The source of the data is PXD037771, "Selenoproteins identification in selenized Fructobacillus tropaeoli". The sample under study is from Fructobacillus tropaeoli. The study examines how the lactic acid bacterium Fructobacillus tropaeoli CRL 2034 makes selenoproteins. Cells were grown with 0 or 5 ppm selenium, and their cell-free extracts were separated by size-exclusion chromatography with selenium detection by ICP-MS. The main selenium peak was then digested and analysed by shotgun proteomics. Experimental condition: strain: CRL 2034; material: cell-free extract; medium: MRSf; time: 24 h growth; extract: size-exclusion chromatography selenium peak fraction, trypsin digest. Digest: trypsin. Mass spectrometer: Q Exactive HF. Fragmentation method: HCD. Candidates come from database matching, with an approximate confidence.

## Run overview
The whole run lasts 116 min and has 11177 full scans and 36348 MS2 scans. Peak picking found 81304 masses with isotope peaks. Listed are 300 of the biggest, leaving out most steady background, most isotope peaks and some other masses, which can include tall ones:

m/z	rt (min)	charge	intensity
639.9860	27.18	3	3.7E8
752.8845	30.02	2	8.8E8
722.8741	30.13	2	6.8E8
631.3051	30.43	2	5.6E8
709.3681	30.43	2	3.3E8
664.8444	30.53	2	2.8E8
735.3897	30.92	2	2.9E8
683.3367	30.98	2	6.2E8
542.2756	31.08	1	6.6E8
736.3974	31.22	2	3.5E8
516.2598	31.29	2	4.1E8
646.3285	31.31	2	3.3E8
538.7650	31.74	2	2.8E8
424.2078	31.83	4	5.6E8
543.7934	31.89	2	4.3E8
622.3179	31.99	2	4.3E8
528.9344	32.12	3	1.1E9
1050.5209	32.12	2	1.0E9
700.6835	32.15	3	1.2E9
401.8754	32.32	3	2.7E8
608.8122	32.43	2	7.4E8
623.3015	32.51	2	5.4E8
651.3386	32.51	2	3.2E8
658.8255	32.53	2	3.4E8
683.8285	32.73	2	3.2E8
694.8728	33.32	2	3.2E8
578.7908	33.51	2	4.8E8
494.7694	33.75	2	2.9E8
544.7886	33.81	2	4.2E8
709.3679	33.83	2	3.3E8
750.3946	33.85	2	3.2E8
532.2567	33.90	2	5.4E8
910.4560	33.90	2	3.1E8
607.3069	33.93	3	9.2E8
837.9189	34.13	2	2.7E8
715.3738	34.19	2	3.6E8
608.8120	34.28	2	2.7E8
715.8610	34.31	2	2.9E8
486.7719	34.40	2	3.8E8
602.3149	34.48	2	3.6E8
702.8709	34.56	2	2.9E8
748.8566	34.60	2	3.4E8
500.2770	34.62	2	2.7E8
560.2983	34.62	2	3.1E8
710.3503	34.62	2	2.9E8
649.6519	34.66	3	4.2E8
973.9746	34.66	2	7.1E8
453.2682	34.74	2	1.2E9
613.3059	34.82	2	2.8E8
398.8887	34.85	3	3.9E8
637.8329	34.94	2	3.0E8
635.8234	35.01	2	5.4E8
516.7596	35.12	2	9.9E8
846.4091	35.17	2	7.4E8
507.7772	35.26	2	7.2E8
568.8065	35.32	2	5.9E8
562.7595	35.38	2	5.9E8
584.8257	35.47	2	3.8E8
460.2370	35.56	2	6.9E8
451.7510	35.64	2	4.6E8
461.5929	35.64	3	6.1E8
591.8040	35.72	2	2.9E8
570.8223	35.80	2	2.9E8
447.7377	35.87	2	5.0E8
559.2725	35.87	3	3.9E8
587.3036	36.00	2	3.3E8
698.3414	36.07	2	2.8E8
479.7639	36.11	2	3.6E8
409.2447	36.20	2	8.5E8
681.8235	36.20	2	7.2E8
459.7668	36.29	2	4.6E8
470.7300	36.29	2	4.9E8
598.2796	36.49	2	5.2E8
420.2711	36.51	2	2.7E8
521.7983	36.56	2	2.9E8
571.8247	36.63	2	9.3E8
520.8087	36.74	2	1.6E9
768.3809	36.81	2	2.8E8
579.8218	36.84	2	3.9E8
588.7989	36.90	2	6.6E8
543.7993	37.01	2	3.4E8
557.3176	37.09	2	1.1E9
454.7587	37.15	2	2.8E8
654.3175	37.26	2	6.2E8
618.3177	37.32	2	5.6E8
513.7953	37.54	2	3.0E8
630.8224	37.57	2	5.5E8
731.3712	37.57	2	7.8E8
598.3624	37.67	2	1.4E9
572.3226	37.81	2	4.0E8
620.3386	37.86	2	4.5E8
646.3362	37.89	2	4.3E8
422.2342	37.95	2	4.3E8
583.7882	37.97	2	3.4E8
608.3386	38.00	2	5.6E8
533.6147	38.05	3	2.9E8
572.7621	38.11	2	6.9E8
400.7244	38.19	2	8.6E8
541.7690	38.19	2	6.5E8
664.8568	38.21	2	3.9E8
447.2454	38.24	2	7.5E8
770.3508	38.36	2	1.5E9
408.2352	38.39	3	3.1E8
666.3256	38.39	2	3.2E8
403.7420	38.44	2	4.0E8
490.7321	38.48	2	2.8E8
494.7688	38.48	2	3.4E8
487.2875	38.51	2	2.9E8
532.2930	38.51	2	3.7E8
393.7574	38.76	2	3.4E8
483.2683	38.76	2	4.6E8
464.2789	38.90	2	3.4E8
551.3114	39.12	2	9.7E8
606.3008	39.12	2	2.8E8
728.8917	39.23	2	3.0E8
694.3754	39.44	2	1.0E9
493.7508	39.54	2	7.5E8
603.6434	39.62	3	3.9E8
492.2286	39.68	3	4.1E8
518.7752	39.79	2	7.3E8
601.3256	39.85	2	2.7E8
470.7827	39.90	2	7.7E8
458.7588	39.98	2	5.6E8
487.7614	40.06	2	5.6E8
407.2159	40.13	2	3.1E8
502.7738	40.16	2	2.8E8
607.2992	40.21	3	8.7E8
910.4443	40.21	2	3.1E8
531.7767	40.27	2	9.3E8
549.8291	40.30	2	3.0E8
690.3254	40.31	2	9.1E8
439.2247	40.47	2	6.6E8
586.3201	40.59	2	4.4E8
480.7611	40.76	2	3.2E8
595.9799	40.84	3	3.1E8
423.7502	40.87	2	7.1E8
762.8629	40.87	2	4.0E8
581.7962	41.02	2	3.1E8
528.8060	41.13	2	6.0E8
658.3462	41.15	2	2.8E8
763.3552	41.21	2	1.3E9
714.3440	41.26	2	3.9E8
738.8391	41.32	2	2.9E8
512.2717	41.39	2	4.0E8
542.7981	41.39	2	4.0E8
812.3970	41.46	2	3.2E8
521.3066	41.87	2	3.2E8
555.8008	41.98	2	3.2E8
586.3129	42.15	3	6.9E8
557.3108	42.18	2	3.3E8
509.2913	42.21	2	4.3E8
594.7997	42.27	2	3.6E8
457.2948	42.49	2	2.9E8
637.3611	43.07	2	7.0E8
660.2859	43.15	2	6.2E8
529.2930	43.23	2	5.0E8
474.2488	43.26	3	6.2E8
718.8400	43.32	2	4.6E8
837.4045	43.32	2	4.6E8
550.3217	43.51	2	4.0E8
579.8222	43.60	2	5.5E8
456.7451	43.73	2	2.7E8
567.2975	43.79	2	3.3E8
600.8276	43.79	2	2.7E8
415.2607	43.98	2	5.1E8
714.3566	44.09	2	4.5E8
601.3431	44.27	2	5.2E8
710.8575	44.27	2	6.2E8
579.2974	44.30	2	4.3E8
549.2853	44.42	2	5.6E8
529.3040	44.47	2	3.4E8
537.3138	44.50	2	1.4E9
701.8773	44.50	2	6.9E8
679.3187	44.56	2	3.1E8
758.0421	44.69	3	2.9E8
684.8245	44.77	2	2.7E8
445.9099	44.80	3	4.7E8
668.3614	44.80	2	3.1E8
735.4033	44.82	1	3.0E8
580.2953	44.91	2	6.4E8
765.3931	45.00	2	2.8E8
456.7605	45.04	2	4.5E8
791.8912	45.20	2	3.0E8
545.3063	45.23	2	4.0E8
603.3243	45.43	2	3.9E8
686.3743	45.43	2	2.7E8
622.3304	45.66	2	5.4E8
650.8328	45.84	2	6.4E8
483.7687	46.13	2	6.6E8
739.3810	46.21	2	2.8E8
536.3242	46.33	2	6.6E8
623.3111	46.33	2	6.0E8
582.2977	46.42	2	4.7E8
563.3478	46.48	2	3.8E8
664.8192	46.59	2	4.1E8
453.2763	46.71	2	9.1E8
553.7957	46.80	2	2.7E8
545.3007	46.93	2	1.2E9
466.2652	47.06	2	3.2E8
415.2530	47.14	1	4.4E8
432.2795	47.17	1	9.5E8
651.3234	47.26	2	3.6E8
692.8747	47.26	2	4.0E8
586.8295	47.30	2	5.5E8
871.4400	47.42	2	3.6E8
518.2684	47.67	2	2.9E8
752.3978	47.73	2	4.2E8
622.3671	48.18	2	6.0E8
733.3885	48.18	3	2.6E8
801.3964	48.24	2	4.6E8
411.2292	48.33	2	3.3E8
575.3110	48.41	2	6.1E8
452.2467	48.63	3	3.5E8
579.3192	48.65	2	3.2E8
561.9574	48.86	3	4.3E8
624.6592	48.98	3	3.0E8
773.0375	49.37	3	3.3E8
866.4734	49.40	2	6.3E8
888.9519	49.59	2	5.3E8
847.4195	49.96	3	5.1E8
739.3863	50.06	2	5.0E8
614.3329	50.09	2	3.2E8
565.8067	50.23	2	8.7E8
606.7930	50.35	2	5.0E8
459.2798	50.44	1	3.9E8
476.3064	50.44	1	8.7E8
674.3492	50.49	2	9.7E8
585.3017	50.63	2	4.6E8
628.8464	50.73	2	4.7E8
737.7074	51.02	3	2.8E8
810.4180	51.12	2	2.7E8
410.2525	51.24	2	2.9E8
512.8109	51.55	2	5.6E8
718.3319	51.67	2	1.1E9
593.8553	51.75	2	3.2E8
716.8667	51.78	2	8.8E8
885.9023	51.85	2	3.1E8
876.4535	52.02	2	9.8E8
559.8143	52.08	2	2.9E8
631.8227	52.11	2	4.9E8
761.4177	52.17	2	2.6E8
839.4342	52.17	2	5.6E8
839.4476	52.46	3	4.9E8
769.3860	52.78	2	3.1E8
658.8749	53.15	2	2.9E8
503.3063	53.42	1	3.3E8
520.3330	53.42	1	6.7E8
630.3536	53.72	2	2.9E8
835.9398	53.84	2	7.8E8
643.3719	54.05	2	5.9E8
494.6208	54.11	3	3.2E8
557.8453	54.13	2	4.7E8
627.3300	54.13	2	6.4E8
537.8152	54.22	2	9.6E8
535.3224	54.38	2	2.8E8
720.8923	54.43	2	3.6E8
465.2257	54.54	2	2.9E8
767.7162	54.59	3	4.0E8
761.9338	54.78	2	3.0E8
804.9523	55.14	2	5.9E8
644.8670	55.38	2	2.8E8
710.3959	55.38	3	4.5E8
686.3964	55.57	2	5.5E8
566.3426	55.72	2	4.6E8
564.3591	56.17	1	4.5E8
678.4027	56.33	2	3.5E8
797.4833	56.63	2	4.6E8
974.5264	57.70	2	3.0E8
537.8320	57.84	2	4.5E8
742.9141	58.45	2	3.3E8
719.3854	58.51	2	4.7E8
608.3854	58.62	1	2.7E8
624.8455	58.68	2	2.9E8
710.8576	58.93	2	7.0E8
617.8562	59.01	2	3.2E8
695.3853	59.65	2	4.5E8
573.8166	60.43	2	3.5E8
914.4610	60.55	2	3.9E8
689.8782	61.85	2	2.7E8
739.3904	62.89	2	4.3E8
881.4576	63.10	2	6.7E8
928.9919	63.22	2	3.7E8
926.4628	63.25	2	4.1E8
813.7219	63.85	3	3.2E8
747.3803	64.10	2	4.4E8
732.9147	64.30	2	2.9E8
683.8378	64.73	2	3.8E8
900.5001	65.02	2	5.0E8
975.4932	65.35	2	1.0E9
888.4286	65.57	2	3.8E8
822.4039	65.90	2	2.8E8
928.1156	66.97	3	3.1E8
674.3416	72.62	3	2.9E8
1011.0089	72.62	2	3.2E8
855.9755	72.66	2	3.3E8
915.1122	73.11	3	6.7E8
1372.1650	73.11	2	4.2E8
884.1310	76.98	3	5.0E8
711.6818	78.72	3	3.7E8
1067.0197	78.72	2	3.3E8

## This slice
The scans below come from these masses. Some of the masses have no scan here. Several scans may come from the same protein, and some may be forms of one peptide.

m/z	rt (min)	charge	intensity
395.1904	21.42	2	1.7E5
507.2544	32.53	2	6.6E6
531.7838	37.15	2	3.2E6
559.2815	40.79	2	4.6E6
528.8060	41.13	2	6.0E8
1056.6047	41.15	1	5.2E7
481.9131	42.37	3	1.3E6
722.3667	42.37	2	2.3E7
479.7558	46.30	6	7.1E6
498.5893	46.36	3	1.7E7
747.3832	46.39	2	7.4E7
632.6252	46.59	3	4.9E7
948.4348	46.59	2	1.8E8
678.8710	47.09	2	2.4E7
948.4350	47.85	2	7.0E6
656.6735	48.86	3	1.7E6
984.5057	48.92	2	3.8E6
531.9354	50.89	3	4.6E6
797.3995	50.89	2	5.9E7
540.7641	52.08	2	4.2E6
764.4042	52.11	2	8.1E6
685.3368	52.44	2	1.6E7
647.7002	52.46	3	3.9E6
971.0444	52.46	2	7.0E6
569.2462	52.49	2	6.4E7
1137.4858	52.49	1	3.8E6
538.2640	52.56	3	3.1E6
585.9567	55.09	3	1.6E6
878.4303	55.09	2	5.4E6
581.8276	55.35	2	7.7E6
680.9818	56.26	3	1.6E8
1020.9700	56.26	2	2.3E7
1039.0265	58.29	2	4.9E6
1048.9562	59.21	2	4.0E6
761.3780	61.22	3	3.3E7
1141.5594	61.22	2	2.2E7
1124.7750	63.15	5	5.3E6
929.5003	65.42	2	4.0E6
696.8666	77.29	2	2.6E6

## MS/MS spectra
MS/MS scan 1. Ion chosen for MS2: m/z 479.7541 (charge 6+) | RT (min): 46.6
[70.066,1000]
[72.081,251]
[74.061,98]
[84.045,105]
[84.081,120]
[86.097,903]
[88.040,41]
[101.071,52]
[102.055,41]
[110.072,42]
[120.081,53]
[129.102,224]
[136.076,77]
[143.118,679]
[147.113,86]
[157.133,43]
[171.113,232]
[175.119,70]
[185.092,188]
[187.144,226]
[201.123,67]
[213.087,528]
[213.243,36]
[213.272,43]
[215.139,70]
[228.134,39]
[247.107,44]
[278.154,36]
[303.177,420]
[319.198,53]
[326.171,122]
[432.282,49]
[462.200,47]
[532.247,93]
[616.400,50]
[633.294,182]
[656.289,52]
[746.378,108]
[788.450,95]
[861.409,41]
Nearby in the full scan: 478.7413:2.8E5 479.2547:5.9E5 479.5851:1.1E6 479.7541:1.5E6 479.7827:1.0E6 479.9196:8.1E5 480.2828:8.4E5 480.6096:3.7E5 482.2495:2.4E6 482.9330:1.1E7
Top hit: unknown
A peptide near this m/z would explain some peaks: GLGDAILTAK, charge 2, m/z 479.78; its peaks: y1 147.113, b2 171.113, b3 228.134, y3 319.198, y4 432.282, y6 616.400, y8 788.450

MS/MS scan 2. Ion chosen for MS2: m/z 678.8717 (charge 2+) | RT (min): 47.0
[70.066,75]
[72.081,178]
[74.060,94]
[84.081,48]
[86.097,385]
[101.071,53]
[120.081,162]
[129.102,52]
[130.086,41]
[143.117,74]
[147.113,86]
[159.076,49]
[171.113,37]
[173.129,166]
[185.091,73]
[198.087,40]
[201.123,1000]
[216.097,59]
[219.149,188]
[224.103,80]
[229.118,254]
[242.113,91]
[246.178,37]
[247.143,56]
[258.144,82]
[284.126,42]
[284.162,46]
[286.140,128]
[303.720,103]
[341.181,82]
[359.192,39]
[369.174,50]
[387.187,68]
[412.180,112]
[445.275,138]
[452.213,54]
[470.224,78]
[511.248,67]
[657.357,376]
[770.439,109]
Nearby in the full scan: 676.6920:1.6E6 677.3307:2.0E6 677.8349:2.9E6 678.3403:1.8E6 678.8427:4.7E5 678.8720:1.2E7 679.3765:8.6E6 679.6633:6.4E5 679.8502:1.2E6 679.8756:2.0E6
Top hit: DIGTTVLPDAQVK
Reliability: near certain, 99%
Peak identities:
70.066 → imm P
72.081 → imm V
74.060 → imm T
84.081 → imm K-NH3
86.097 → imm L/I
101.071 → imm Q
129.102 → y1-H2O
130.086 → y1-NH3
143.117 → int IG-CO
147.113 → y1
159.076 → int GT
171.113 → int IG
201.123 → a2
229.118 → b2
246.178 → y2
258.144 → a3
284.126 → int PDA
286.140 → b3
359.192 → a4
369.174 → b4-H2O
387.187 → b4
412.180 → int PDAQ
445.275 → y4
470.224 → b5-H2O
511.248 → int PDAQV
657.357 → y6
770.439 → y7

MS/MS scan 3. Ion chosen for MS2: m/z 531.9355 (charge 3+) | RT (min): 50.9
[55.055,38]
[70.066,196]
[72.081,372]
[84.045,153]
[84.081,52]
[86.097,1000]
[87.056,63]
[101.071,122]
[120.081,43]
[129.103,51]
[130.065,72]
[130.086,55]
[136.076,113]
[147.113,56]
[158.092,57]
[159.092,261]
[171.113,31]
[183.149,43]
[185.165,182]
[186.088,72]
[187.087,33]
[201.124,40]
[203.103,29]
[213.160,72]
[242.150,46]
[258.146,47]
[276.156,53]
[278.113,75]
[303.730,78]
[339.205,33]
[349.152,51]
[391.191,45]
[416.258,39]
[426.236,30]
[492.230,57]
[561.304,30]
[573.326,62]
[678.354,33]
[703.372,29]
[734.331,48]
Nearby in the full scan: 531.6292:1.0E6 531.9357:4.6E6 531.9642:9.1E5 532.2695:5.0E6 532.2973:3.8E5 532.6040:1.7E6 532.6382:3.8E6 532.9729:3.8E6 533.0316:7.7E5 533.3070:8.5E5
Top hit: VLYNAWLNQTDEK
Reliability: near certain, 99%
Peak identities:
72.081 → imm V
84.045 → imm E-H2O
84.081 → imm K-NH3
86.097 → imm L/I
87.056 → imm N
101.071 → imm Q
129.103 → y1-H2O
130.086 → y1-NH3
136.076 → imm Y
147.113 → y1
158.092 → int NA-CO
159.092 → imm W
185.165 → a2
186.088 → int NA
187.087 → y3-H2O^2
213.160 → b2
258.146 → y2-H2O
276.156 → y2
278.113 → int YN
349.152 → int YNA
492.230 → y4
561.304 → b5
734.331 → y6

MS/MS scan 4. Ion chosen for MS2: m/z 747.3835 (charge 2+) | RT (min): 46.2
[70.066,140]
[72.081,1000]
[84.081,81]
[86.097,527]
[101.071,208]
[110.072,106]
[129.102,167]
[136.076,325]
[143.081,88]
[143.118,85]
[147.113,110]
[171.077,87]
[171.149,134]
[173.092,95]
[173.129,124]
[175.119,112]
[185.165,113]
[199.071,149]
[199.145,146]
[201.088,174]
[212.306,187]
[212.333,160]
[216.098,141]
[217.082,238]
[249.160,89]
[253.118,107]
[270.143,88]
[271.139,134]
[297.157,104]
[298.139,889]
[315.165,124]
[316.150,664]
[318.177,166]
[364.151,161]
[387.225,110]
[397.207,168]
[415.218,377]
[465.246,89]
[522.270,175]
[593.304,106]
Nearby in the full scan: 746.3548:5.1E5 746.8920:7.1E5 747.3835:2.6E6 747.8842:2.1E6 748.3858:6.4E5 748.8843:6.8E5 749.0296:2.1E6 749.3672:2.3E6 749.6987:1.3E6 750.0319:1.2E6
Top hit: AEYLASEVSQQLR
Reliability: very likely, 85%
Peak identities:
72.081 → imm V
86.097 → imm L/I
101.071 → imm Q
136.076 → imm Y
173.092 → a2
175.119 → y1
201.088 → b2
297.157 → int VSQ-H2O
298.139 → int SEV-H2O
315.165 → int VSQ
316.150 → int SEV
364.151 → b3
465.246 → y8-NH3^2

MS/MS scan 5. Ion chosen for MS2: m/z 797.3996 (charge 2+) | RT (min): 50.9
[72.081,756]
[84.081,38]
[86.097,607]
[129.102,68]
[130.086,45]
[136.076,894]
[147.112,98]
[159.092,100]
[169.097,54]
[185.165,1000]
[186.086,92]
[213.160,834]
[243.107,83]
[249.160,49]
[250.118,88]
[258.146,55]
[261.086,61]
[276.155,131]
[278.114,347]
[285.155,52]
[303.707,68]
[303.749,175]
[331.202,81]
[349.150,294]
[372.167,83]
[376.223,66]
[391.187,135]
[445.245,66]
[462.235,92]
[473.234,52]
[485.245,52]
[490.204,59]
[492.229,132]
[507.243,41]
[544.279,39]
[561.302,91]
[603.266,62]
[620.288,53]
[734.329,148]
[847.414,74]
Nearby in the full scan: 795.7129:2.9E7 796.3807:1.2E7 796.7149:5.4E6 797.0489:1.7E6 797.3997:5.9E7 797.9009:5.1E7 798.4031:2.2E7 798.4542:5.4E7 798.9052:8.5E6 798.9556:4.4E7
The same neutral mass as scan 3, at another charge and at about the same time. Shared peaks include scan 3's b2, b5, y1, y2, y4 and y6.
Top hit: VLYNAWLNQTDEK
Reliability: near certain, 99%
Peak identities:
72.081 → imm V
84.081 → imm K-NH3
86.097 → imm L/I
129.102 → y1-H2O
130.086 → y1-NH3
136.076 → imm Y
147.112 → y1
159.092 → imm W
185.165 → a2
186.086 → int NA
213.160 → b2
243.107 → int NQ
250.118 → int YN-CO
258.146 → y2-H2O
276.155 → y2
278.114 → int YN
349.150 → int YNA
372.167 → int NAW
376.223 → b3
462.235 → int LYNA
473.234 → b4-NH3
492.229 → y4
544.279 → b5-NH3
561.302 → b5
603.266 → y5-NH3
620.288 → y5
734.329 → y6
847.414 → y7

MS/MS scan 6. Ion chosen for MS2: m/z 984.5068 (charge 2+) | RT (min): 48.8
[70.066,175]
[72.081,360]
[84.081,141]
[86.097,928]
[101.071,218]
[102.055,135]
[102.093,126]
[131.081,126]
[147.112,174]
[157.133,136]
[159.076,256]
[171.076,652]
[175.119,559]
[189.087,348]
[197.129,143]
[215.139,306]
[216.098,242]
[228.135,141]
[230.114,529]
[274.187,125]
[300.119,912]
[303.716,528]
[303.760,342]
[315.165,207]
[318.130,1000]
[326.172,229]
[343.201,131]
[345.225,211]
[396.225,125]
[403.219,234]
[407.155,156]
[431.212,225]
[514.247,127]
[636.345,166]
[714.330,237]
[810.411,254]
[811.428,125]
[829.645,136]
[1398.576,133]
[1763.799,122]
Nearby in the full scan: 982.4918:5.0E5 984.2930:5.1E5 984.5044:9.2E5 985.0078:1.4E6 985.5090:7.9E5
Top hit: STEITNNVSLVSSYQAVR
Reliability: very likely, 90%
Peak identities:
72.081 → imm V
86.097 → imm L/I
101.071 → imm Q
102.055 → imm E
171.076 → b2-H2O
175.119 → y1
189.087 → b2
197.129 → int IT-H2O
215.139 → int IT
216.098 → int TN
274.187 → y2
300.119 → b3-H2O
318.130 → b3
345.225 → y3
403.219 → a4
431.212 → b4
514.247 → b5-H2O
636.345 → y5
810.411 → y7

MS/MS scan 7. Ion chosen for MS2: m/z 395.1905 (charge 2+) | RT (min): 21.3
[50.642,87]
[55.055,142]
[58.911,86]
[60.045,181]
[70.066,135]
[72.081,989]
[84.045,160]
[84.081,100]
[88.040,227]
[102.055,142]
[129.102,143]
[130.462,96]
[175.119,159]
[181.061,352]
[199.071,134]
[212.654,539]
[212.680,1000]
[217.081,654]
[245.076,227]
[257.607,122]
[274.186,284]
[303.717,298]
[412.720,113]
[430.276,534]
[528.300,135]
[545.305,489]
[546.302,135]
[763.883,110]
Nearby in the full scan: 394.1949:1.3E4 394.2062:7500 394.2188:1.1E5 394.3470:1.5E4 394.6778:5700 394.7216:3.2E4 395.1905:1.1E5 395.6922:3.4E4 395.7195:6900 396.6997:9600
Top hit: DEDGVVR
Reliability: near certain, 98%
Peak identities:
72.081 → imm V
84.045 → imm E-H2O
88.040 → a1
102.055 → imm E
175.119 → y1
217.081 → a2
245.076 → b2
274.186 → y2
430.276 → y4
545.305 → y5

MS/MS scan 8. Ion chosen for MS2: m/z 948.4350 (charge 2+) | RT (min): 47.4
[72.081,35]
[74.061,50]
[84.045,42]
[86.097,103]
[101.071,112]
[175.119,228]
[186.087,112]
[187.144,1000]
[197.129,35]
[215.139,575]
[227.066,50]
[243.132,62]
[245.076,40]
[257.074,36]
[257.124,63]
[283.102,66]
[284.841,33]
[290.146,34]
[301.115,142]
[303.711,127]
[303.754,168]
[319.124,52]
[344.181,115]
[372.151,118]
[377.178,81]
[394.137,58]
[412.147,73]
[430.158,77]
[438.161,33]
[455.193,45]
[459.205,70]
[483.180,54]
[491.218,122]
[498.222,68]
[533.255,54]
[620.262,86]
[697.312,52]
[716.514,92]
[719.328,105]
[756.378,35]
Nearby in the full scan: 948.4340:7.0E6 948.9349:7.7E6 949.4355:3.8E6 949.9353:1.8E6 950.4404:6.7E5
Top hit: TLEDGQAVTFDVENSDR
Reliability: near certain, 99%
Peak identities:
72.081 → imm V
74.061 → a1
84.045 → imm E-H2O
86.097 → imm L/I
101.071 → imm Q
175.119 → y1
186.087 → int GQ
187.144 → a2
197.129 → b2-H2O
215.139 → b2
227.066 → int ED-H2O
243.132 → int LE
245.076 → int ED
257.124 → int GQA
290.146 → y2
301.115 → int DGQ
344.181 → b3
372.151 → int DGQA
377.178 → y3
430.158 → int EDGQ
459.205 → b4
491.218 → y4
498.222 → b5-H2O
620.262 → y5
697.312 → b7-H2O
719.328 → y6

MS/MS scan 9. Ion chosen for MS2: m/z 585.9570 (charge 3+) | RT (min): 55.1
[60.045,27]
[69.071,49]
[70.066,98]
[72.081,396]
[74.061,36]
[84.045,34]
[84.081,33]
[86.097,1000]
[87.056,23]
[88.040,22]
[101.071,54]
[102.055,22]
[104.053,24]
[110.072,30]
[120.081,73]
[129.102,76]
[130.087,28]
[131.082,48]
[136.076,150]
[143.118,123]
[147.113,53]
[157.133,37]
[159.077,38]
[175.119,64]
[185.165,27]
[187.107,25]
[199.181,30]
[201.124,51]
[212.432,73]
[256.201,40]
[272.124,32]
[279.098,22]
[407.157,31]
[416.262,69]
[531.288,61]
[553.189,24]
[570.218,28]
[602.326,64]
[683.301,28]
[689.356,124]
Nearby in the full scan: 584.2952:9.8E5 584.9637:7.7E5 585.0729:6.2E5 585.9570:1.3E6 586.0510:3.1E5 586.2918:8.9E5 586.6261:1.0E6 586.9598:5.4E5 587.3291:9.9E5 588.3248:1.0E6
Top hit: QYDYIVGDISADQLR
Reliability: near certain, 99%
Peak identities:
60.045 → imm S
72.081 → imm V
84.045 → imm Q-NH3
86.097 → imm L/I
88.040 → imm D
101.071 → a1
131.082 → int SA-CO
136.076 → imm Y
159.077 → int SA
175.119 → y1
201.124 → int IS
272.124 → int VGD
279.098 → int YD
407.157 → b3
416.262 → y3
531.288 → y4
553.189 → b4-NH3
570.218 → b4
602.326 → y5
683.301 → b5
689.356 → y6

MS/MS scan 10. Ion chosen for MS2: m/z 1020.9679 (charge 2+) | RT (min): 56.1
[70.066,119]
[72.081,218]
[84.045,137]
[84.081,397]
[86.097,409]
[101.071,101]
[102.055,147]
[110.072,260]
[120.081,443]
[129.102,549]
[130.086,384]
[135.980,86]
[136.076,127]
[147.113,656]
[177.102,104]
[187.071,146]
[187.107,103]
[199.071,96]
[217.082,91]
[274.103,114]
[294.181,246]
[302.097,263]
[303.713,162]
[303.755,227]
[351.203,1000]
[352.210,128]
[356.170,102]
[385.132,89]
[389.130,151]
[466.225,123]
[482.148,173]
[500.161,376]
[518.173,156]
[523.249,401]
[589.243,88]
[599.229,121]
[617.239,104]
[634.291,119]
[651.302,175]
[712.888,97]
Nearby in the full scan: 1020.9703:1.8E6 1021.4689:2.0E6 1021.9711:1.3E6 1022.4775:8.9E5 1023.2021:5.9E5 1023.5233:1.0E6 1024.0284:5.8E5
Top hit: ESGEDVFAHFSAIQGDGFK
Reliability: near certain, 99%
Peak identities:
72.081 → imm V
84.045 → imm E-H2O
84.081 → imm K-NH3
86.097 → imm L/I
101.071 → imm Q
102.055 → a1
110.072 → imm H
120.081 → imm F
129.102 → y1-H2O
130.086 → y1-NH3
147.113 → y1
187.071 → int GE
199.071 → b2-H2O
217.082 → b2
274.103 → b3
294.181 → y2
302.097 → int GED
351.203 → y3
356.170 → int FAH
385.132 → b4-H2O
389.130 → int SGED
466.225 → y4
500.161 → b5-H2O
518.173 → b5
523.249 → y5
589.243 → a6
599.229 → b6-H2O
617.239 → b6
651.302 → y6

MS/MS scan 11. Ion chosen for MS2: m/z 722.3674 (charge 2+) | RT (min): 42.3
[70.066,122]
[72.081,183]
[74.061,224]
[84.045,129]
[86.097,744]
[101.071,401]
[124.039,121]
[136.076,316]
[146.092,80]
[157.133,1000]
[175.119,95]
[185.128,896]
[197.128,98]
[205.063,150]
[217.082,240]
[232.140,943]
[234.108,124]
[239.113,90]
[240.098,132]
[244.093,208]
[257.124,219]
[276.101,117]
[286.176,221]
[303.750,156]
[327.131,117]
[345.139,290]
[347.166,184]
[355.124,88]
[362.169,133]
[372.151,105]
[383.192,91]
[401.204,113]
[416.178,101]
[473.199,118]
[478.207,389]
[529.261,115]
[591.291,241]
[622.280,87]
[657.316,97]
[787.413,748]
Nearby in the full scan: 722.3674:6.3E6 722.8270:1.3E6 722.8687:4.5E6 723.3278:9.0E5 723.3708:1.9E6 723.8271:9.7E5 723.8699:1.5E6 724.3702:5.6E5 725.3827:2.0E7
Top hit: ALTDQQPVIMDGR
Reliability: near certain, 99%
Peak identities:
70.066 → imm P
72.081 → imm V
74.061 → imm T
84.045 → imm Q-NH3
86.097 → imm L/I
101.071 → imm Q
157.133 → a2
175.119 → y1
185.128 → b2
197.128 → int PV
217.082 → int TD
232.140 → y2
244.093 → int DQ
257.124 → int QQ
286.176 → b3
327.131 → int TDQ-H2O
345.139 → int TDQ
347.166 → y3
372.151 → int DQQ
383.192 → b4-H2O
401.204 → b4
473.199 → int TDQQ
478.207 → y4
529.261 → b5
591.291 → y5
657.316 → b6
787.413 → y7

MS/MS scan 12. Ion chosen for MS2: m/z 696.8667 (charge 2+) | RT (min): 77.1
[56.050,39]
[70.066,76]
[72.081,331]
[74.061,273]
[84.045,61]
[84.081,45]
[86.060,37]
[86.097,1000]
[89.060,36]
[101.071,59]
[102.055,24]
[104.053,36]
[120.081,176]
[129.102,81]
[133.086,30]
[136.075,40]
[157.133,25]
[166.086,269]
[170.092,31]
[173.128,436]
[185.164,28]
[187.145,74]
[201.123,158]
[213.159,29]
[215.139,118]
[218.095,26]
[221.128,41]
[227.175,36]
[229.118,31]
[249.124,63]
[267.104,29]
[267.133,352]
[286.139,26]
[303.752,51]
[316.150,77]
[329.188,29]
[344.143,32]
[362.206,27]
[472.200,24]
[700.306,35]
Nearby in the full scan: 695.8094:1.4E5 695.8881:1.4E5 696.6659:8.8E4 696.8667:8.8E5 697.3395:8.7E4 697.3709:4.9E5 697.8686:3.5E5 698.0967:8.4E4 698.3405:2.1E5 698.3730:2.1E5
Top hit: unknown

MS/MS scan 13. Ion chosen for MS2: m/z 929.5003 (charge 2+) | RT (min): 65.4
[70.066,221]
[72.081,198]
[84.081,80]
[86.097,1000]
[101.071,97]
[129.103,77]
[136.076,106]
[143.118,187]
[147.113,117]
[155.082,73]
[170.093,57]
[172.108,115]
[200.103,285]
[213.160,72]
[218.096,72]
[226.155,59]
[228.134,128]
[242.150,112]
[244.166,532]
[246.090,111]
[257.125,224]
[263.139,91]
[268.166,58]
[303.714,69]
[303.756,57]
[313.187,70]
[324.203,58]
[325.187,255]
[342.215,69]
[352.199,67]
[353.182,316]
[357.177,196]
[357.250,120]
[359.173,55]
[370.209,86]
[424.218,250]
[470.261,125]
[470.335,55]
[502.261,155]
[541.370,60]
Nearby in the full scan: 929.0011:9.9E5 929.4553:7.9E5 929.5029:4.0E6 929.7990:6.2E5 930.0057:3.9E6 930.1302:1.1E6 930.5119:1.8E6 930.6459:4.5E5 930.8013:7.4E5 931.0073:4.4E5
Top hit: QAGLAYEDEAGIVALLPK
Reliability: very likely, 90%
Peak identities:
70.066 → imm P
72.081 → imm V
84.081 → imm K-NH3
86.097 → imm L/I
101.071 → a1
129.103 → y1-H2O
136.076 → imm Y
147.113 → y1
172.108 → a2
200.103 → b2
213.160 → int IV
226.155 → y2-H2O
242.150 → int AGL
244.166 → y2
257.125 → b3
313.187 → int AGLA
342.215 → a4
352.199 → b4-H2O
353.182 → b4-NH3
357.250 → y3
370.209 → b4
424.218 → b5-NH3
470.335 → y4
541.370 → y5

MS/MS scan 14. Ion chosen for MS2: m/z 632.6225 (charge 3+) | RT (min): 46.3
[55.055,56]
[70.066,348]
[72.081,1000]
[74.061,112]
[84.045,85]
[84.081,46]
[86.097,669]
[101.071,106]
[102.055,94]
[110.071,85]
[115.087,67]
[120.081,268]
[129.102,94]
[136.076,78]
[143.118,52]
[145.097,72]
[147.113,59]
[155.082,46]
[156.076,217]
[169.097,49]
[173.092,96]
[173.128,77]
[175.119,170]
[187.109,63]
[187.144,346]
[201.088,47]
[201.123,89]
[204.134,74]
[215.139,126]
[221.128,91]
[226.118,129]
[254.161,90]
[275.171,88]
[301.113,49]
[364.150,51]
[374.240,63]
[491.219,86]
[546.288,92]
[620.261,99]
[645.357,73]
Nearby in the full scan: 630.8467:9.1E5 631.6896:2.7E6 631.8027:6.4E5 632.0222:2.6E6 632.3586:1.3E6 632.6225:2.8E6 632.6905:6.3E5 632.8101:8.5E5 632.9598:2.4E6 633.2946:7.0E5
Same neutral mass as scan 8, at another charge. Recurring here: that scan's b2, y1, y4 and y5.
Top hit: TLEDGQAVTFDVENSDR
Reliability: very likely, 90%
Peak identities:
72.081 → imm V
74.061 → a1
84.045 → imm E-H2O
86.097 → imm L/I
101.071 → imm Q
102.055 → imm E
120.081 → imm F
173.128 → int VT-CO
175.119 → y1
187.144 → a2
201.123 → int VT
215.139 → b2
301.113 → int DGQ
364.150 → int TFD
491.219 → y4
620.261 → y5
Probably co-isolated: RPKPNVAEVGSIVGDVAGK, charge 3, m/z 631.69; its peaks: y1 147.113, y2 204.134, b2 254.161, y3 275.171, y4 374.240, y6 546.288, y7 645.357

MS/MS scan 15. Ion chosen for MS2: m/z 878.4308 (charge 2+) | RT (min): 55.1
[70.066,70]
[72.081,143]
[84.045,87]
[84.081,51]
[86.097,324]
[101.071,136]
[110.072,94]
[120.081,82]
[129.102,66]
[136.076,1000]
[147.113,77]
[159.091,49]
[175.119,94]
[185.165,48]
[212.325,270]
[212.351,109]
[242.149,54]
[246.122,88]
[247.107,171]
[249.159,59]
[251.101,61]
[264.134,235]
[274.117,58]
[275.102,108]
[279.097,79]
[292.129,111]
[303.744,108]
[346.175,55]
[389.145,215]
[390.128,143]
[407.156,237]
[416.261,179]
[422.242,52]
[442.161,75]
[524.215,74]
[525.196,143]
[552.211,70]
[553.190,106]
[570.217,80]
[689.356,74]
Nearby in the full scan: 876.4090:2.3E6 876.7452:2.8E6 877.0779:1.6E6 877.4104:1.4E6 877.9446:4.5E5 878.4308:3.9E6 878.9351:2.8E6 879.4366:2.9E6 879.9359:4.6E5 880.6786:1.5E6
Same neutral mass as scan 9, in a different charge state and at about the same time. Shared peaks include that scan's b3, b4, y1, y3 and y6.
Top hit: QYDYIVGDISADQLR
Reliability: very likely, 90%
Peak identities:
72.081 → imm V
84.045 → imm Q-NH3
86.097 → imm L/I
101.071 → a1
136.076 → imm Y
175.119 → y1
242.149 → int QL
251.101 → int YD-CO
264.134 → a2
274.117 → b2-H2O
275.102 → b2-NH3
279.097 → int YD
292.129 → b2
389.145 → b3-H2O
390.128 → b3-NH3
407.156 → b3
416.261 → y3
442.161 → int YDY
552.211 → b4-H2O
553.190 → b4-NH3
570.217 → b4
689.356 → y6

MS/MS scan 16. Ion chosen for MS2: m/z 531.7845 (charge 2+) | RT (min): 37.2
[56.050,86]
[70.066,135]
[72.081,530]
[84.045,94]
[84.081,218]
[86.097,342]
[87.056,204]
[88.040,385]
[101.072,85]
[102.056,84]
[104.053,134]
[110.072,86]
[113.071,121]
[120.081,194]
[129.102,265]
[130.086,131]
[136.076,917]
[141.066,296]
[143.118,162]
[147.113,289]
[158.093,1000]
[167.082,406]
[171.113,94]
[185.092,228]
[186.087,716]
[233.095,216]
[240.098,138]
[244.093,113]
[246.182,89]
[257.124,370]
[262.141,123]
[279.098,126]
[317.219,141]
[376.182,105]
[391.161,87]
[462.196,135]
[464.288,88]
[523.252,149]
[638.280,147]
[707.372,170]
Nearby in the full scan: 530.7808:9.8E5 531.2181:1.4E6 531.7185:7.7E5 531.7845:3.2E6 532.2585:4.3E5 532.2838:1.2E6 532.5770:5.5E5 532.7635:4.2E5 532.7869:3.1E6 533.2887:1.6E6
Top hit: NAAVDQFAVK
Reliability: near certain, 99%
Peak identities:
72.081 → imm V
84.045 → imm Q-NH3
84.081 → imm K-NH3
87.056 → a1
88.040 → imm D
101.072 → imm Q
120.081 → imm F
129.102 → y1-H2O
130.086 → y1-NH3
143.118 → int AV-CO
147.113 → y1
158.093 → a2
171.113 → int AV
186.087 → b2
240.098 → b3-NH3
244.093 → int DQ
246.182 → y2
257.124 → b3
317.219 → y3
391.161 → int DQF
462.196 → int DQFA
464.288 → y4
707.372 → y6

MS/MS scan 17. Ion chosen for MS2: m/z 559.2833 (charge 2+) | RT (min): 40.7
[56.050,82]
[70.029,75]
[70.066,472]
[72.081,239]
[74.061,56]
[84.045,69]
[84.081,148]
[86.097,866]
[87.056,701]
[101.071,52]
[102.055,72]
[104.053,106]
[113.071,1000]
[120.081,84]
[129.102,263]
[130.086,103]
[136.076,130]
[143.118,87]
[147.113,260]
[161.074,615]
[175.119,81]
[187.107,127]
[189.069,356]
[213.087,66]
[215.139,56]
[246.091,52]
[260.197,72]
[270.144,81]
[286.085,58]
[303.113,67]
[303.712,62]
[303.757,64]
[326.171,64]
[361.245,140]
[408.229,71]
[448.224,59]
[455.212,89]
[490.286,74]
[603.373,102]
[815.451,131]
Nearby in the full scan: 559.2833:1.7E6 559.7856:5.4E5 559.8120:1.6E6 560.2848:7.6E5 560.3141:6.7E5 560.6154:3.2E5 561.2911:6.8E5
Top hit: GMNPDLETLK
Reliability: near certain, 99%
Peak identities:
70.066 → imm P
74.061 → imm T
84.045 → imm E-H2O
84.081 → imm K-NH3
86.097 → imm L/I
87.056 → imm N
102.055 → imm E
104.053 → imm M
129.102 → y1-H2O
130.086 → y1-NH3
147.113 → y1
161.074 → a2
189.069 → b2
213.087 → int PD
215.139 → int TL
246.091 → int MN
260.197 → y2
286.085 → b3-NH3
303.113 → b3
326.171 → int PDL
361.245 → y3
408.229 → y7^2
455.212 → int PDLE
490.286 → y4
603.373 → y5
815.451 → y7

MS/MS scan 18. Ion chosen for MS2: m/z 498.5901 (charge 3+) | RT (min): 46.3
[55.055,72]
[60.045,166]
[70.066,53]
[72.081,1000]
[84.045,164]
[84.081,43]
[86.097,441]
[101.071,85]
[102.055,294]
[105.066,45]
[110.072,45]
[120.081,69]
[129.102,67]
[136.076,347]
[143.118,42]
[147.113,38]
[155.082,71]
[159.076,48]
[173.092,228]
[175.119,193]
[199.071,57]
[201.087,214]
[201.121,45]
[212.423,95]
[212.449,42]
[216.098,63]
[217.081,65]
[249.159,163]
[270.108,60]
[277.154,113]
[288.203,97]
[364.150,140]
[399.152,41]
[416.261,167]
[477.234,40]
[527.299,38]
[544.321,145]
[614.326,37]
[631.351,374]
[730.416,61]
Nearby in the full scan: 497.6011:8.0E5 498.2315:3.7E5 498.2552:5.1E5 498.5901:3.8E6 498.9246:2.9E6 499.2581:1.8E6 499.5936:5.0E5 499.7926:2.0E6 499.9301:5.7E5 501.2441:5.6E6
The same neutral mass as scan 4, at another charge and at about the same time. Shared peaks include scan 4's b2, b3 and y1.
Top hit: AEYLASEVSQQLR
Reliability: near certain, 99%
Peak identities:
60.045 → imm S
72.081 → imm V
84.045 → imm E-H2O
86.097 → imm L/I
101.071 → imm Q
102.055 → imm E
136.076 → imm Y
159.076 → int AS
173.092 → a2
175.119 → y1
199.071 → int SE-H2O
201.087 → b2
216.098 → int SQ
217.081 → int SE
249.159 → int YL-CO
277.154 → int YL
288.203 → y2
364.150 → b3
416.261 → y3
477.234 → b4
527.299 → y4-NH3
544.321 → y4
614.326 → y5-NH3
631.351 → y5
730.416 → y6

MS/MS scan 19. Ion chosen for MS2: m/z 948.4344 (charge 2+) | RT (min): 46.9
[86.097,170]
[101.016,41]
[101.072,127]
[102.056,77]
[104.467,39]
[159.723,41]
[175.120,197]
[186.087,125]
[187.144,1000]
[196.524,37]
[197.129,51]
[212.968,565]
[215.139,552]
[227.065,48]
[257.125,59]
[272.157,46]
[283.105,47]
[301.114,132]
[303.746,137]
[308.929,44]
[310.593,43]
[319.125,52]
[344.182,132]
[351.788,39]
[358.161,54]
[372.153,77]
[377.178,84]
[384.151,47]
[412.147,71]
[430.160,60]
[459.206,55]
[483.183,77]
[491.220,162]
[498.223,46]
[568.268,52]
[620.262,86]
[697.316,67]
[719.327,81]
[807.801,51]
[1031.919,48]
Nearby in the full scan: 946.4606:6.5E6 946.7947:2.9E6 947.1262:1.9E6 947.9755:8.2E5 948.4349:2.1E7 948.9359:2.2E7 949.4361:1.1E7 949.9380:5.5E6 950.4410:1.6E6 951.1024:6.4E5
The same precursor as scan 8 and at about the same time. Shared peaks include scan 8's b2, b3, b4, y1, y3, y4, y5 and y6.
Top hit: TLEDGQAVTFDVENSDR
Reliability: near certain, 99%
Peak identities:
86.097 → imm L/I
101.072 → imm Q
102.056 → imm E
175.120 → y1
186.087 → int GQ
187.144 → a2
197.129 → b2-H2O
215.139 → b2
257.125 → int GQA
301.114 → int DGQ
344.182 → b3
358.161 → int LED
372.153 → int DGQA
377.178 → y3
430.160 → int EDGQ
459.206 → b4
491.220 → y4
498.223 → b5-H2O
620.262 → y5
697.316 → b7-H2O
719.327 → y6

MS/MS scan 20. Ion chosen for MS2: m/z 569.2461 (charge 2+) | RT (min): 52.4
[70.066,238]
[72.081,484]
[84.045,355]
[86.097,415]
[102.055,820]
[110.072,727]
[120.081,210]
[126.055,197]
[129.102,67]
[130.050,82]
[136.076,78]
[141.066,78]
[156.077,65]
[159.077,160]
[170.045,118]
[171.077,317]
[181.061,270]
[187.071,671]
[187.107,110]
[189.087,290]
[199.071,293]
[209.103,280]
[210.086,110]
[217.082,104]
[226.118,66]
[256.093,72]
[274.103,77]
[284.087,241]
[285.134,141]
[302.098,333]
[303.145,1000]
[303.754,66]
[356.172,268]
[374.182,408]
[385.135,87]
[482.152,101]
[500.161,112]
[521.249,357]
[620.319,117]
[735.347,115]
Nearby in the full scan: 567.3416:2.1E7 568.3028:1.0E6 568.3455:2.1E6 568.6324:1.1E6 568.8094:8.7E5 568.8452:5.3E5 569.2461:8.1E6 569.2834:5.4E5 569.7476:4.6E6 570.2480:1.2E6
Top hit: ESGEDVFAHF
Reliability: near certain, 99%
Peak identities:
72.081 → imm V
84.045 → imm E-H2O
102.055 → a1
110.072 → imm H
120.081 → imm F
159.077 → int GE-CO
187.071 → int GE
189.087 → a2
199.071 → b2-H2O
209.103 → int AH
217.082 → b2
256.093 → b3-H2O
274.103 → b3
284.087 → int GED-H2O
285.134 → y2-H2O
302.098 → int GED
303.145 → y2
356.172 → y3-H2O
374.182 → y3
385.135 → b4-H2O
500.161 → b5-H2O
521.249 → y4
620.319 → y5
735.347 → y6

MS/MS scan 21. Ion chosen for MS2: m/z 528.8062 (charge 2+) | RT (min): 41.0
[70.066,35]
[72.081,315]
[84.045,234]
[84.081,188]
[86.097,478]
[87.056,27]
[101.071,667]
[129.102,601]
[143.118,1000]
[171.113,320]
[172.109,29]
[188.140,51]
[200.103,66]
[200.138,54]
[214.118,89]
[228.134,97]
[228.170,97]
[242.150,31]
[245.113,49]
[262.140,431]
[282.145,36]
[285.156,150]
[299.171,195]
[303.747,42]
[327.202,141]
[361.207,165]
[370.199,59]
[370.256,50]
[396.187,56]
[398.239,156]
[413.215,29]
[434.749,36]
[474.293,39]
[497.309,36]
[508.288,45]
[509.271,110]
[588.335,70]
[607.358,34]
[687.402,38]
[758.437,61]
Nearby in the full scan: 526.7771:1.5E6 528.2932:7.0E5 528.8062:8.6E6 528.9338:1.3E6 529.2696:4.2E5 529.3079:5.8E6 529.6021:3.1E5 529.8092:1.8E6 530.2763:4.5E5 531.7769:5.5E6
Top hit: GLQAVNIVKD
Reliability: near certain, 99%
Peak identities:
72.081 → imm V
84.045 → imm Q-NH3
84.081 → imm K-NH3
86.097 → imm L/I
87.056 → imm N
101.071 → imm Q
143.118 → a2
171.113 → b2
172.109 → int QA-CO
200.103 → int QA
200.138 → int NI-CO
214.118 → int VN
228.134 → int NI
228.170 → int VK
242.150 → int LQ
245.113 → y2-NH3
262.140 → y2
282.145 → b3-NH3
285.156 → int AVN
299.171 → b3
327.202 → int VNI
361.207 → y3
398.239 → int AVNI
413.215 → int QAVN
434.749 → y8-H2O^2
474.293 → y4
588.335 → y5
687.402 → y6
758.437 → y7

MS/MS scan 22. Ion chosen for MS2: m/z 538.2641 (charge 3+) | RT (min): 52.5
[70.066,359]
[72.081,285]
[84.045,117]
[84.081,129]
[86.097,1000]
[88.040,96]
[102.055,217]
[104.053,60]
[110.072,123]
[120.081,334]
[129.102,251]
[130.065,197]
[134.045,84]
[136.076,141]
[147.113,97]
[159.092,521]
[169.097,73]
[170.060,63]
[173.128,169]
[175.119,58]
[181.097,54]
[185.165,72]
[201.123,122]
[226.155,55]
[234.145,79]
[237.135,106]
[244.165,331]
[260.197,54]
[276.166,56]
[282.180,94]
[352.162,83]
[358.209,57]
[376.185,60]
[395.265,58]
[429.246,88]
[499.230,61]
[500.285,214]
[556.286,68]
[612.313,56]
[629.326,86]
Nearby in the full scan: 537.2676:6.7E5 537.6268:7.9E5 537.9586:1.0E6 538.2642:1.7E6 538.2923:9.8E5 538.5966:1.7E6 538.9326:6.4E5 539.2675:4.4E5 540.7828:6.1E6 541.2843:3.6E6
Top hit: VHDFLADWEAANPK
Reliability: near certain, 99%
Peak identities:
70.066 → imm P
72.081 → imm V
84.045 → imm E-H2O
84.081 → imm K-NH3
86.097 → imm L/I
88.040 → imm D
102.055 → imm E
110.072 → imm H
120.081 → imm F
129.102 → y1-H2O
147.113 → y1
159.092 → imm W
226.155 → y2-H2O
237.135 → b2
244.165 → y2
352.162 → b3
358.209 → y3
376.185 → int DFL
429.246 → y4
499.230 → b4
500.285 → y5
612.313 → b5
629.326 → y6

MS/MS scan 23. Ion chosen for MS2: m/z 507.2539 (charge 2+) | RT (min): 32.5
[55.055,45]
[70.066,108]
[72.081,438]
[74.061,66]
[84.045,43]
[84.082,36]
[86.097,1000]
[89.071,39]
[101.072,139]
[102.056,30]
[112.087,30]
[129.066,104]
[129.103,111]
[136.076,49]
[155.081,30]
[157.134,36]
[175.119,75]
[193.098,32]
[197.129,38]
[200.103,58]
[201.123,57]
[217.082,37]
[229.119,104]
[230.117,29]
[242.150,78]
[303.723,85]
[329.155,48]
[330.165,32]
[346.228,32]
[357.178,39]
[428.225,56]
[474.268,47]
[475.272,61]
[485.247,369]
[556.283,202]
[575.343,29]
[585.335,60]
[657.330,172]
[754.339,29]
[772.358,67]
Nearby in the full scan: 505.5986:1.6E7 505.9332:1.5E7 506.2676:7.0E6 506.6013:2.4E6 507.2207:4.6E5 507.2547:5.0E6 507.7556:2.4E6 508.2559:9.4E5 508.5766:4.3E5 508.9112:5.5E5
Top hit: no peptide assigned

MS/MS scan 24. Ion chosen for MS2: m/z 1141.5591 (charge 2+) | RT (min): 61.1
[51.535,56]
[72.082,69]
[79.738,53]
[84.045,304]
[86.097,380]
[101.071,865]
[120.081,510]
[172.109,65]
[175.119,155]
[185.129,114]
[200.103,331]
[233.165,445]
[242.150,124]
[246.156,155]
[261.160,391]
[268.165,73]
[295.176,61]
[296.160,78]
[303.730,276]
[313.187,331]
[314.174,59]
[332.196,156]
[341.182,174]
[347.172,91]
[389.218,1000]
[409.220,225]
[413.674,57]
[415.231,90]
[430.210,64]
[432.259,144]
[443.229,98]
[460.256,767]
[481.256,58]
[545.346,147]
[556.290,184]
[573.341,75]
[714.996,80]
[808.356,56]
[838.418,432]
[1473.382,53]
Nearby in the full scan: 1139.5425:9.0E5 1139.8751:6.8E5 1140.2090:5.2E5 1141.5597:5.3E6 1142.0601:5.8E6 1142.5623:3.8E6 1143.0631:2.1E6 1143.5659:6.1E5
Top hit: FLQAIEDGDQDVLPGQFYAR
Reliability: very likely, 90%
Peak identities:
72.082 → imm V
84.045 → imm E-H2O
86.097 → imm L/I
101.071 → imm Q
120.081 → imm F
172.109 → int QA-CO
175.119 → y1
185.129 → int AI
200.103 → int QA
233.165 → a2
242.150 → int LQ
246.156 → y2
261.160 → b2
268.165 → int LPG
296.160 → int AIE-H2O
313.187 → int LQA
314.174 → int AIE
389.218 → b3
409.220 → y3
430.210 → int PGQF
432.259 → a4
443.229 → b4-NH3
460.256 → b4
545.346 → a5
556.290 → y4
573.341 → b5
838.418 → y7

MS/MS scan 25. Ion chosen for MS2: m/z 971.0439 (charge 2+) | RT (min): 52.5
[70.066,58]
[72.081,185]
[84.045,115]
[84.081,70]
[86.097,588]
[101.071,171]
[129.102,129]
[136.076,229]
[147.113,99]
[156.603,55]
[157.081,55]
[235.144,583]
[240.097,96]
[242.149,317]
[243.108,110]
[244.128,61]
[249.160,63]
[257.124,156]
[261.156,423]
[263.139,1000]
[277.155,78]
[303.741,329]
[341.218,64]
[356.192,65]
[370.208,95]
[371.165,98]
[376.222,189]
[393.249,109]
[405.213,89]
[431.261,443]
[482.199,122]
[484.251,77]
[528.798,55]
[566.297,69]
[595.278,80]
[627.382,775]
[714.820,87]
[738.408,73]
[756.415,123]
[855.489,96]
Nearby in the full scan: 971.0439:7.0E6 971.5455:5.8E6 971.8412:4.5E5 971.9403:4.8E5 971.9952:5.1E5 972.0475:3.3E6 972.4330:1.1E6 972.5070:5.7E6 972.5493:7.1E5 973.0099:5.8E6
Top hit: VYIQQNQLVVEPVGLNK
Reliability: near certain, 99%
Peak identities:
70.066 → imm P
72.081 → imm V
84.045 → imm E-H2O
84.081 → imm K-NH3
86.097 → imm L/I
101.071 → imm Q
129.102 → y1-H2O
136.076 → imm Y
147.113 → y1
235.144 → a2
242.149 → int IQ
243.108 → int QN
244.128 → y2-NH3
249.160 → int YI-CO
257.124 → int QQ
261.156 → y2
263.139 → b2
277.155 → int YI
341.218 → int QLV
356.192 → int NQL
370.208 → int IQQ
371.165 → int QQN
376.222 → b3
405.213 → int YIQ
431.261 → y4
484.251 → int IQQN
627.382 → y6
738.408 → y7-H2O
855.489 → y8

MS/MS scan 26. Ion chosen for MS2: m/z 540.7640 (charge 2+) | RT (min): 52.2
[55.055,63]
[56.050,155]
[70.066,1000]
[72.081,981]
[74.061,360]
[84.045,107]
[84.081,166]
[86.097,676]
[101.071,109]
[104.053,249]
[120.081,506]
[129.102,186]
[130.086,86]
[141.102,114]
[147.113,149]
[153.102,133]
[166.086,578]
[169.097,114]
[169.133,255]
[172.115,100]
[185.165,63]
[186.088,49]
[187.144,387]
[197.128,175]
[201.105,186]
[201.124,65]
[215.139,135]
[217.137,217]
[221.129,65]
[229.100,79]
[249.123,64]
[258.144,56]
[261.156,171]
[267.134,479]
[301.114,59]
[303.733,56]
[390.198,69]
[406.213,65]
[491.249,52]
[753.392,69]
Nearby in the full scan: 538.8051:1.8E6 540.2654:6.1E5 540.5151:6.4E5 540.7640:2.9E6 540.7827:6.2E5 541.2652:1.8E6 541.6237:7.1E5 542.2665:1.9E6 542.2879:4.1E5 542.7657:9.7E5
Top hit: TLEDGQAVTF
Reliability: toss-up, 55%
Peak identities:
72.081 → imm V
74.061 → a1
84.045 → imm E-H2O
86.097 → imm L/I
101.071 → imm Q
120.081 → imm F
166.086 → y1
186.088 → int GQ
187.144 → a2
197.128 → b2-H2O
201.124 → int VT
215.139 → b2
249.123 → y2-H2O
267.134 → y2
301.114 → int DGQ

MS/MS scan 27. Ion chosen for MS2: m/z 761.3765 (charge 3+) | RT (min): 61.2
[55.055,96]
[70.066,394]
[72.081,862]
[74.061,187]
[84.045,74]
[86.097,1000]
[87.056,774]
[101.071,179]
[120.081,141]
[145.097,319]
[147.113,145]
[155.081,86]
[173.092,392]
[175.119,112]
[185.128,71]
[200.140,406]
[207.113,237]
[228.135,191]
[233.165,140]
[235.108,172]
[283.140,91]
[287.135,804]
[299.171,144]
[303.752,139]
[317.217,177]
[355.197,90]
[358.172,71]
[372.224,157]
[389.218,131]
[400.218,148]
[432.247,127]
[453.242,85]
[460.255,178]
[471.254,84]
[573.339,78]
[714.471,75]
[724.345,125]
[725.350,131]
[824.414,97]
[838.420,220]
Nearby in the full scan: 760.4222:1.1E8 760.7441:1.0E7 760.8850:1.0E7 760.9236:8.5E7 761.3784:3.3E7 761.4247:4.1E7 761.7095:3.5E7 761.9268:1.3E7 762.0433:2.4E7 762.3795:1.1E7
The same neutral mass as scan 24, at another charge and at about the same time. The peaks in common include scan 24's b3, b4, b5, y1 and y7.
Top hit: FLQAIEDGDQDVLPGQFYAR
Reliability: very likely, 90%
Peak identities:
70.066 → imm P
72.081 → imm V
84.045 → imm E-H2O
86.097 → imm L/I
101.071 → imm Q
120.081 → imm F
175.119 → y1
233.165 → a2
283.140 → int PGQ
389.218 → b3
460.255 → b4
573.339 → b5
724.345 → y6-NH3
838.420 → y7
Probably co-isolated: TANIALLVYEDGIK, charge 2, m/z 760.42; its peaks: y1 147.113, b2 173.092, b3 287.135, y3 317.217, b4 400.218, y4 432.247, b5 471.254

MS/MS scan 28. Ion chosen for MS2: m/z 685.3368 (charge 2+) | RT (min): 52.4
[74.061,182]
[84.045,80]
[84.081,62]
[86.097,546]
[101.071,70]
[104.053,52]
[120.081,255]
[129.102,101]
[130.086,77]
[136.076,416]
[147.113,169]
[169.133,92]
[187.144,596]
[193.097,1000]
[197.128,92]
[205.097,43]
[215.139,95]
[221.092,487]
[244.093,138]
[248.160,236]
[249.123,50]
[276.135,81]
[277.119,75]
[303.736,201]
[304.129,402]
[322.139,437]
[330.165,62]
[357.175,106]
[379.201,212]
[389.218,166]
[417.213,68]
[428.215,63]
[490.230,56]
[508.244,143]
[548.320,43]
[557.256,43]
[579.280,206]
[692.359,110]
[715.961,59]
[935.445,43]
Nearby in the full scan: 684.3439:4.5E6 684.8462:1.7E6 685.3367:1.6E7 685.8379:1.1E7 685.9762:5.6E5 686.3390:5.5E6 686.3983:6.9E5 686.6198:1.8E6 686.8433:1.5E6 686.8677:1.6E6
Top hit: GYTIDQLAEMTK
Reliability: near certain, 99%
Peak identities:
74.061 → imm T
84.045 → imm E-H2O
84.081 → imm K-NH3
86.097 → imm L/I
101.071 → imm Q
104.053 → imm M
129.102 → y1-H2O
130.086 → y1-NH3
136.076 → imm Y
147.113 → y1
187.144 → int TI-CO
193.097 → a2
197.128 → int TI-H2O
215.139 → int TI
221.092 → b2
244.093 → int DQ
248.160 → y2
304.129 → b3-H2O
322.139 → b3
330.165 → int TID
357.175 → int IDQ
379.201 → y3
417.213 → b4-H2O
428.215 → int DQLA
490.230 → y4-H2O
508.244 → y4
579.280 → y5
692.359 → y6
935.445 → y8

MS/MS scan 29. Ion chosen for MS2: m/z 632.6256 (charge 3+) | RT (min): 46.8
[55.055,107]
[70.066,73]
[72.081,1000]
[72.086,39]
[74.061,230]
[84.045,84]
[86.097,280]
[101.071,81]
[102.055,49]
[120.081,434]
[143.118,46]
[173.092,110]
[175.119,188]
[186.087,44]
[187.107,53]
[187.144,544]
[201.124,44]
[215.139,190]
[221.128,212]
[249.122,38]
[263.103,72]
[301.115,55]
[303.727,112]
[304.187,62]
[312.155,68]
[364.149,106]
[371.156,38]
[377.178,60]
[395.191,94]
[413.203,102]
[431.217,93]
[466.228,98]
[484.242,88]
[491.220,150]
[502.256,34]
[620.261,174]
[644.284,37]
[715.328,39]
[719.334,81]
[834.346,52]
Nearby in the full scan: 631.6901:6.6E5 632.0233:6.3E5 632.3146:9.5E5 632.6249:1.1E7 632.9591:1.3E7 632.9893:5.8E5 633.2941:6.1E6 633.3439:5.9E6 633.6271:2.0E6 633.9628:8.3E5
Same neutral mass as scan 8, at another charge. Recurring here: that scan's b2, y1, y3, y4, y5 and y6.
Top hit: TLEDGQAVTFDVENSDR
Reliability: near certain, 99%
Peak identities:
72.081 → imm V
74.061 → a1
84.045 → imm E-H2O
86.097 → imm L/I
101.071 → imm Q
102.055 → imm E
120.081 → imm F
175.119 → y1
186.087 → int GQ
187.144 → a2
201.124 → int VT
215.139 → b2
221.128 → int TF-CO
249.122 → int TF
263.103 → int FD
301.115 → int DGQ
364.149 → int TFD
377.178 → y3
491.220 → y4
620.261 → y5
644.284 → b6
715.328 → b7
719.334 → y6
834.346 → y7

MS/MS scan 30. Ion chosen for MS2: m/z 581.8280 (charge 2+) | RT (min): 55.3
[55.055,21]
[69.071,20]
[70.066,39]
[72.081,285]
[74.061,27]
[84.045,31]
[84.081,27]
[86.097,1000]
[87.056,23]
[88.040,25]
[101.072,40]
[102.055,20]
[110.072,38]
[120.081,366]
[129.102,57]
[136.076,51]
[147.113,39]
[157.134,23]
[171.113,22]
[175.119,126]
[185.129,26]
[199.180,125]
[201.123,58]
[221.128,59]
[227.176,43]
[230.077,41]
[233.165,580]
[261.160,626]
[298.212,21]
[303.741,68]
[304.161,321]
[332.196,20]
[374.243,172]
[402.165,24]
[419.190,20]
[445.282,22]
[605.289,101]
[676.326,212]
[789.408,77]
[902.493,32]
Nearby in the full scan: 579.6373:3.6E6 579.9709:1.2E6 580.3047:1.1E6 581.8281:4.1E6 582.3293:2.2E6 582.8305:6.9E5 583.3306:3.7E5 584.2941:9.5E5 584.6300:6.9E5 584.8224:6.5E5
Top hit: IFLIASVDER
Reliability: near certain, 99%
Peak identities:
72.081 → imm V
84.045 → imm E-H2O
86.097 → imm L/I
88.040 → imm D
102.055 → imm E
120.081 → imm F
157.134 → int IA-CO
175.119 → y1
185.129 → int IA
199.180 → int LI-CO
227.176 → int LI
233.165 → a2
261.160 → b2
298.212 → int LIA
304.161 → y2
374.243 → b3
402.165 → y3-NH3
419.190 → y3
445.282 → int FLIA
605.289 → y5
676.326 → y6
789.408 → y7
902.493 → y8

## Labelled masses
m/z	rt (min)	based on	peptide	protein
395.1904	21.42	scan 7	DEDGVVR	Contains Xre-like HTH and DUF4115 domains (RodZ) (A0A3F3H8G6)
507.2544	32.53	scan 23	unassigned	-
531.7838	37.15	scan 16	NAAVDQFAVK	Metal-dependent amidase/aminoacylase/carboxypeptidase (AbgB) (A0ABM9MLH9)
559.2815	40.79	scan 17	GMNPDLETLK	cmk
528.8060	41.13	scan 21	GLQAVNIVKD	Cold shock protein CspA (A0A3F3H4P2)
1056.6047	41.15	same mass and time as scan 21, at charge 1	GLQAVNIVKD	Cold shock protein CspA (A0A3F3H4P2)
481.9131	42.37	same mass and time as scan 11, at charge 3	ALTDQQPVIMDGR	cmk
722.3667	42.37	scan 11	ALTDQQPVIMDGR	cmk
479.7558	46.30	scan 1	unassigned	-
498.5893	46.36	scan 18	AEYLASEVSQQLR	Contains Xre-like HTH and DUF4115 domains (RodZ) (A0A3F3H8G6)
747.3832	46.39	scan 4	AEYLASEVSQQLR	Contains Xre-like HTH and DUF4115 domains (RodZ) (A0A3F3H8G6)
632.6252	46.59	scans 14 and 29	TLEDGQAVTFDVENSDR	Cold shock protein CspA (A0A3F3H4P2)
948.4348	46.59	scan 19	TLEDGQAVTFDVENSDR	Cold shock protein CspA (A0A3F3H4P2)
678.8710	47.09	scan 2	DIGTTVLPDAQVK	cmk
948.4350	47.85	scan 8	TLEDGQAVTFDVENSDR	Cold shock protein CspA (A0A3F3H4P2)
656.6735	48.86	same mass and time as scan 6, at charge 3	STEITNNVSLVSSYQAVR	cmk
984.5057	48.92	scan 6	STEITNNVSLVSSYQAVR	cmk
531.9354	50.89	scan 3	VLYNAWLNQTDEK	Contains Xre-like HTH and DUF4115 domains (RodZ) (A0A3F3H8G6)
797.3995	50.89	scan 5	VLYNAWLNQTDEK	Contains Xre-like HTH and DUF4115 domains (RodZ) (A0A3F3H8G6)
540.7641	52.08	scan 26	TLEDGQAVTF (uncertain)	Cold shock protein CspA (A0A3F3H4P2), if the peptide is right
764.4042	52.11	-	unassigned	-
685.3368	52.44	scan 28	GYTIDQLAEMTK	Contains Xre-like HTH and DUF4115 domains (RodZ) (A0A3F3H8G6)
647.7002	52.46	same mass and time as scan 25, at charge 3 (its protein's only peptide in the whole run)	VYIQQNQLVVEPVGLNK	Bacterial Pleckstrin homology domain-containing protein (A0A3F3HC67) (rests on one peptide)
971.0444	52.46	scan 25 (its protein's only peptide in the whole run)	VYIQQNQLVVEPVGLNK	Bacterial Pleckstrin homology domain-containing protein (A0A3F3HC67) (rests on one peptide)
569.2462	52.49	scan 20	ESGEDVFAHF	Cold shock protein CspA (A0A3F3H4P2)
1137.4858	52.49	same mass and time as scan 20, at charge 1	ESGEDVFAHF	Cold shock protein CspA (A0A3F3H4P2)
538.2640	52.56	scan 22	VHDFLADWEAANPK	DUF1027 family (YutD) (A0ABM9MS58)
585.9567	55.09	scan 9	QYDYIVGDISADQLR	DUF1027 family (YutD) (A0ABM9MS58)
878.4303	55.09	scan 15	QYDYIVGDISADQLR	DUF1027 family (YutD) (A0ABM9MS58)
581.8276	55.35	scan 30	IFLIASVDER	cmk
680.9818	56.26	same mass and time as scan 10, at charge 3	ESGEDVFAHFSAIQGDGFK	Cold shock protein CspA (A0A3F3H4P2)
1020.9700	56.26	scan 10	ESGEDVFAHFSAIQGDGFK	Cold shock protein CspA (A0A3F3H4P2)
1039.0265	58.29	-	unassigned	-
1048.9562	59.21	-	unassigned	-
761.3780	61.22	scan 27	FLQAIEDGDQDVLPGQFYAR	Contains Xre-like HTH and DUF4115 domains (RodZ) (A0A3F3H8G6)
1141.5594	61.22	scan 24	FLQAIEDGDQDVLPGQFYAR	Contains Xre-like HTH and DUF4115 domains (RodZ) (A0A3F3H8G6)
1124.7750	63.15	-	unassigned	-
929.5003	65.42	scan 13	QAGLAYEDEAGIVALLPK	cmk
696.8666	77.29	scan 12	unassigned	-

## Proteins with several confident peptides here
- Scans 2, 6, 11, 13, 17 and 30: 6 peptides of Cytidylate kinase (cmk, A0ABN9YJP0). These scans cover residues 50-67, 94-111, 120-155 and 167-176 of its 225 residues.
- Scans 3, 4, 5, 7, 18, 24, 27 and 28: 5 peptides of Contains Xre-like HTH and DUF4115 domains (RodZ) (FTRO_0013670, A0A3F3H8G6). These scans cover residues 2-14, 21-32, 37-56, 93-99 and 225-237 of its 289 residues.
- Scans 8, 10, 14, 19, 20, 21 and 29: 4 peptides of Cold shock protein CspA (FTRO_0070450, A0A3F3H4P2). These scans cover residues 21-66 of its 66 residues. Scan 26 may belong here too.
- Scans 9, 15 and 22: 2 peptides of DUF1027 family (YutD) (R53137_KAKDMLNK_00597, A0ABM9MS58). These scans cover residues 62-76 and 125-138 of its 352 residues.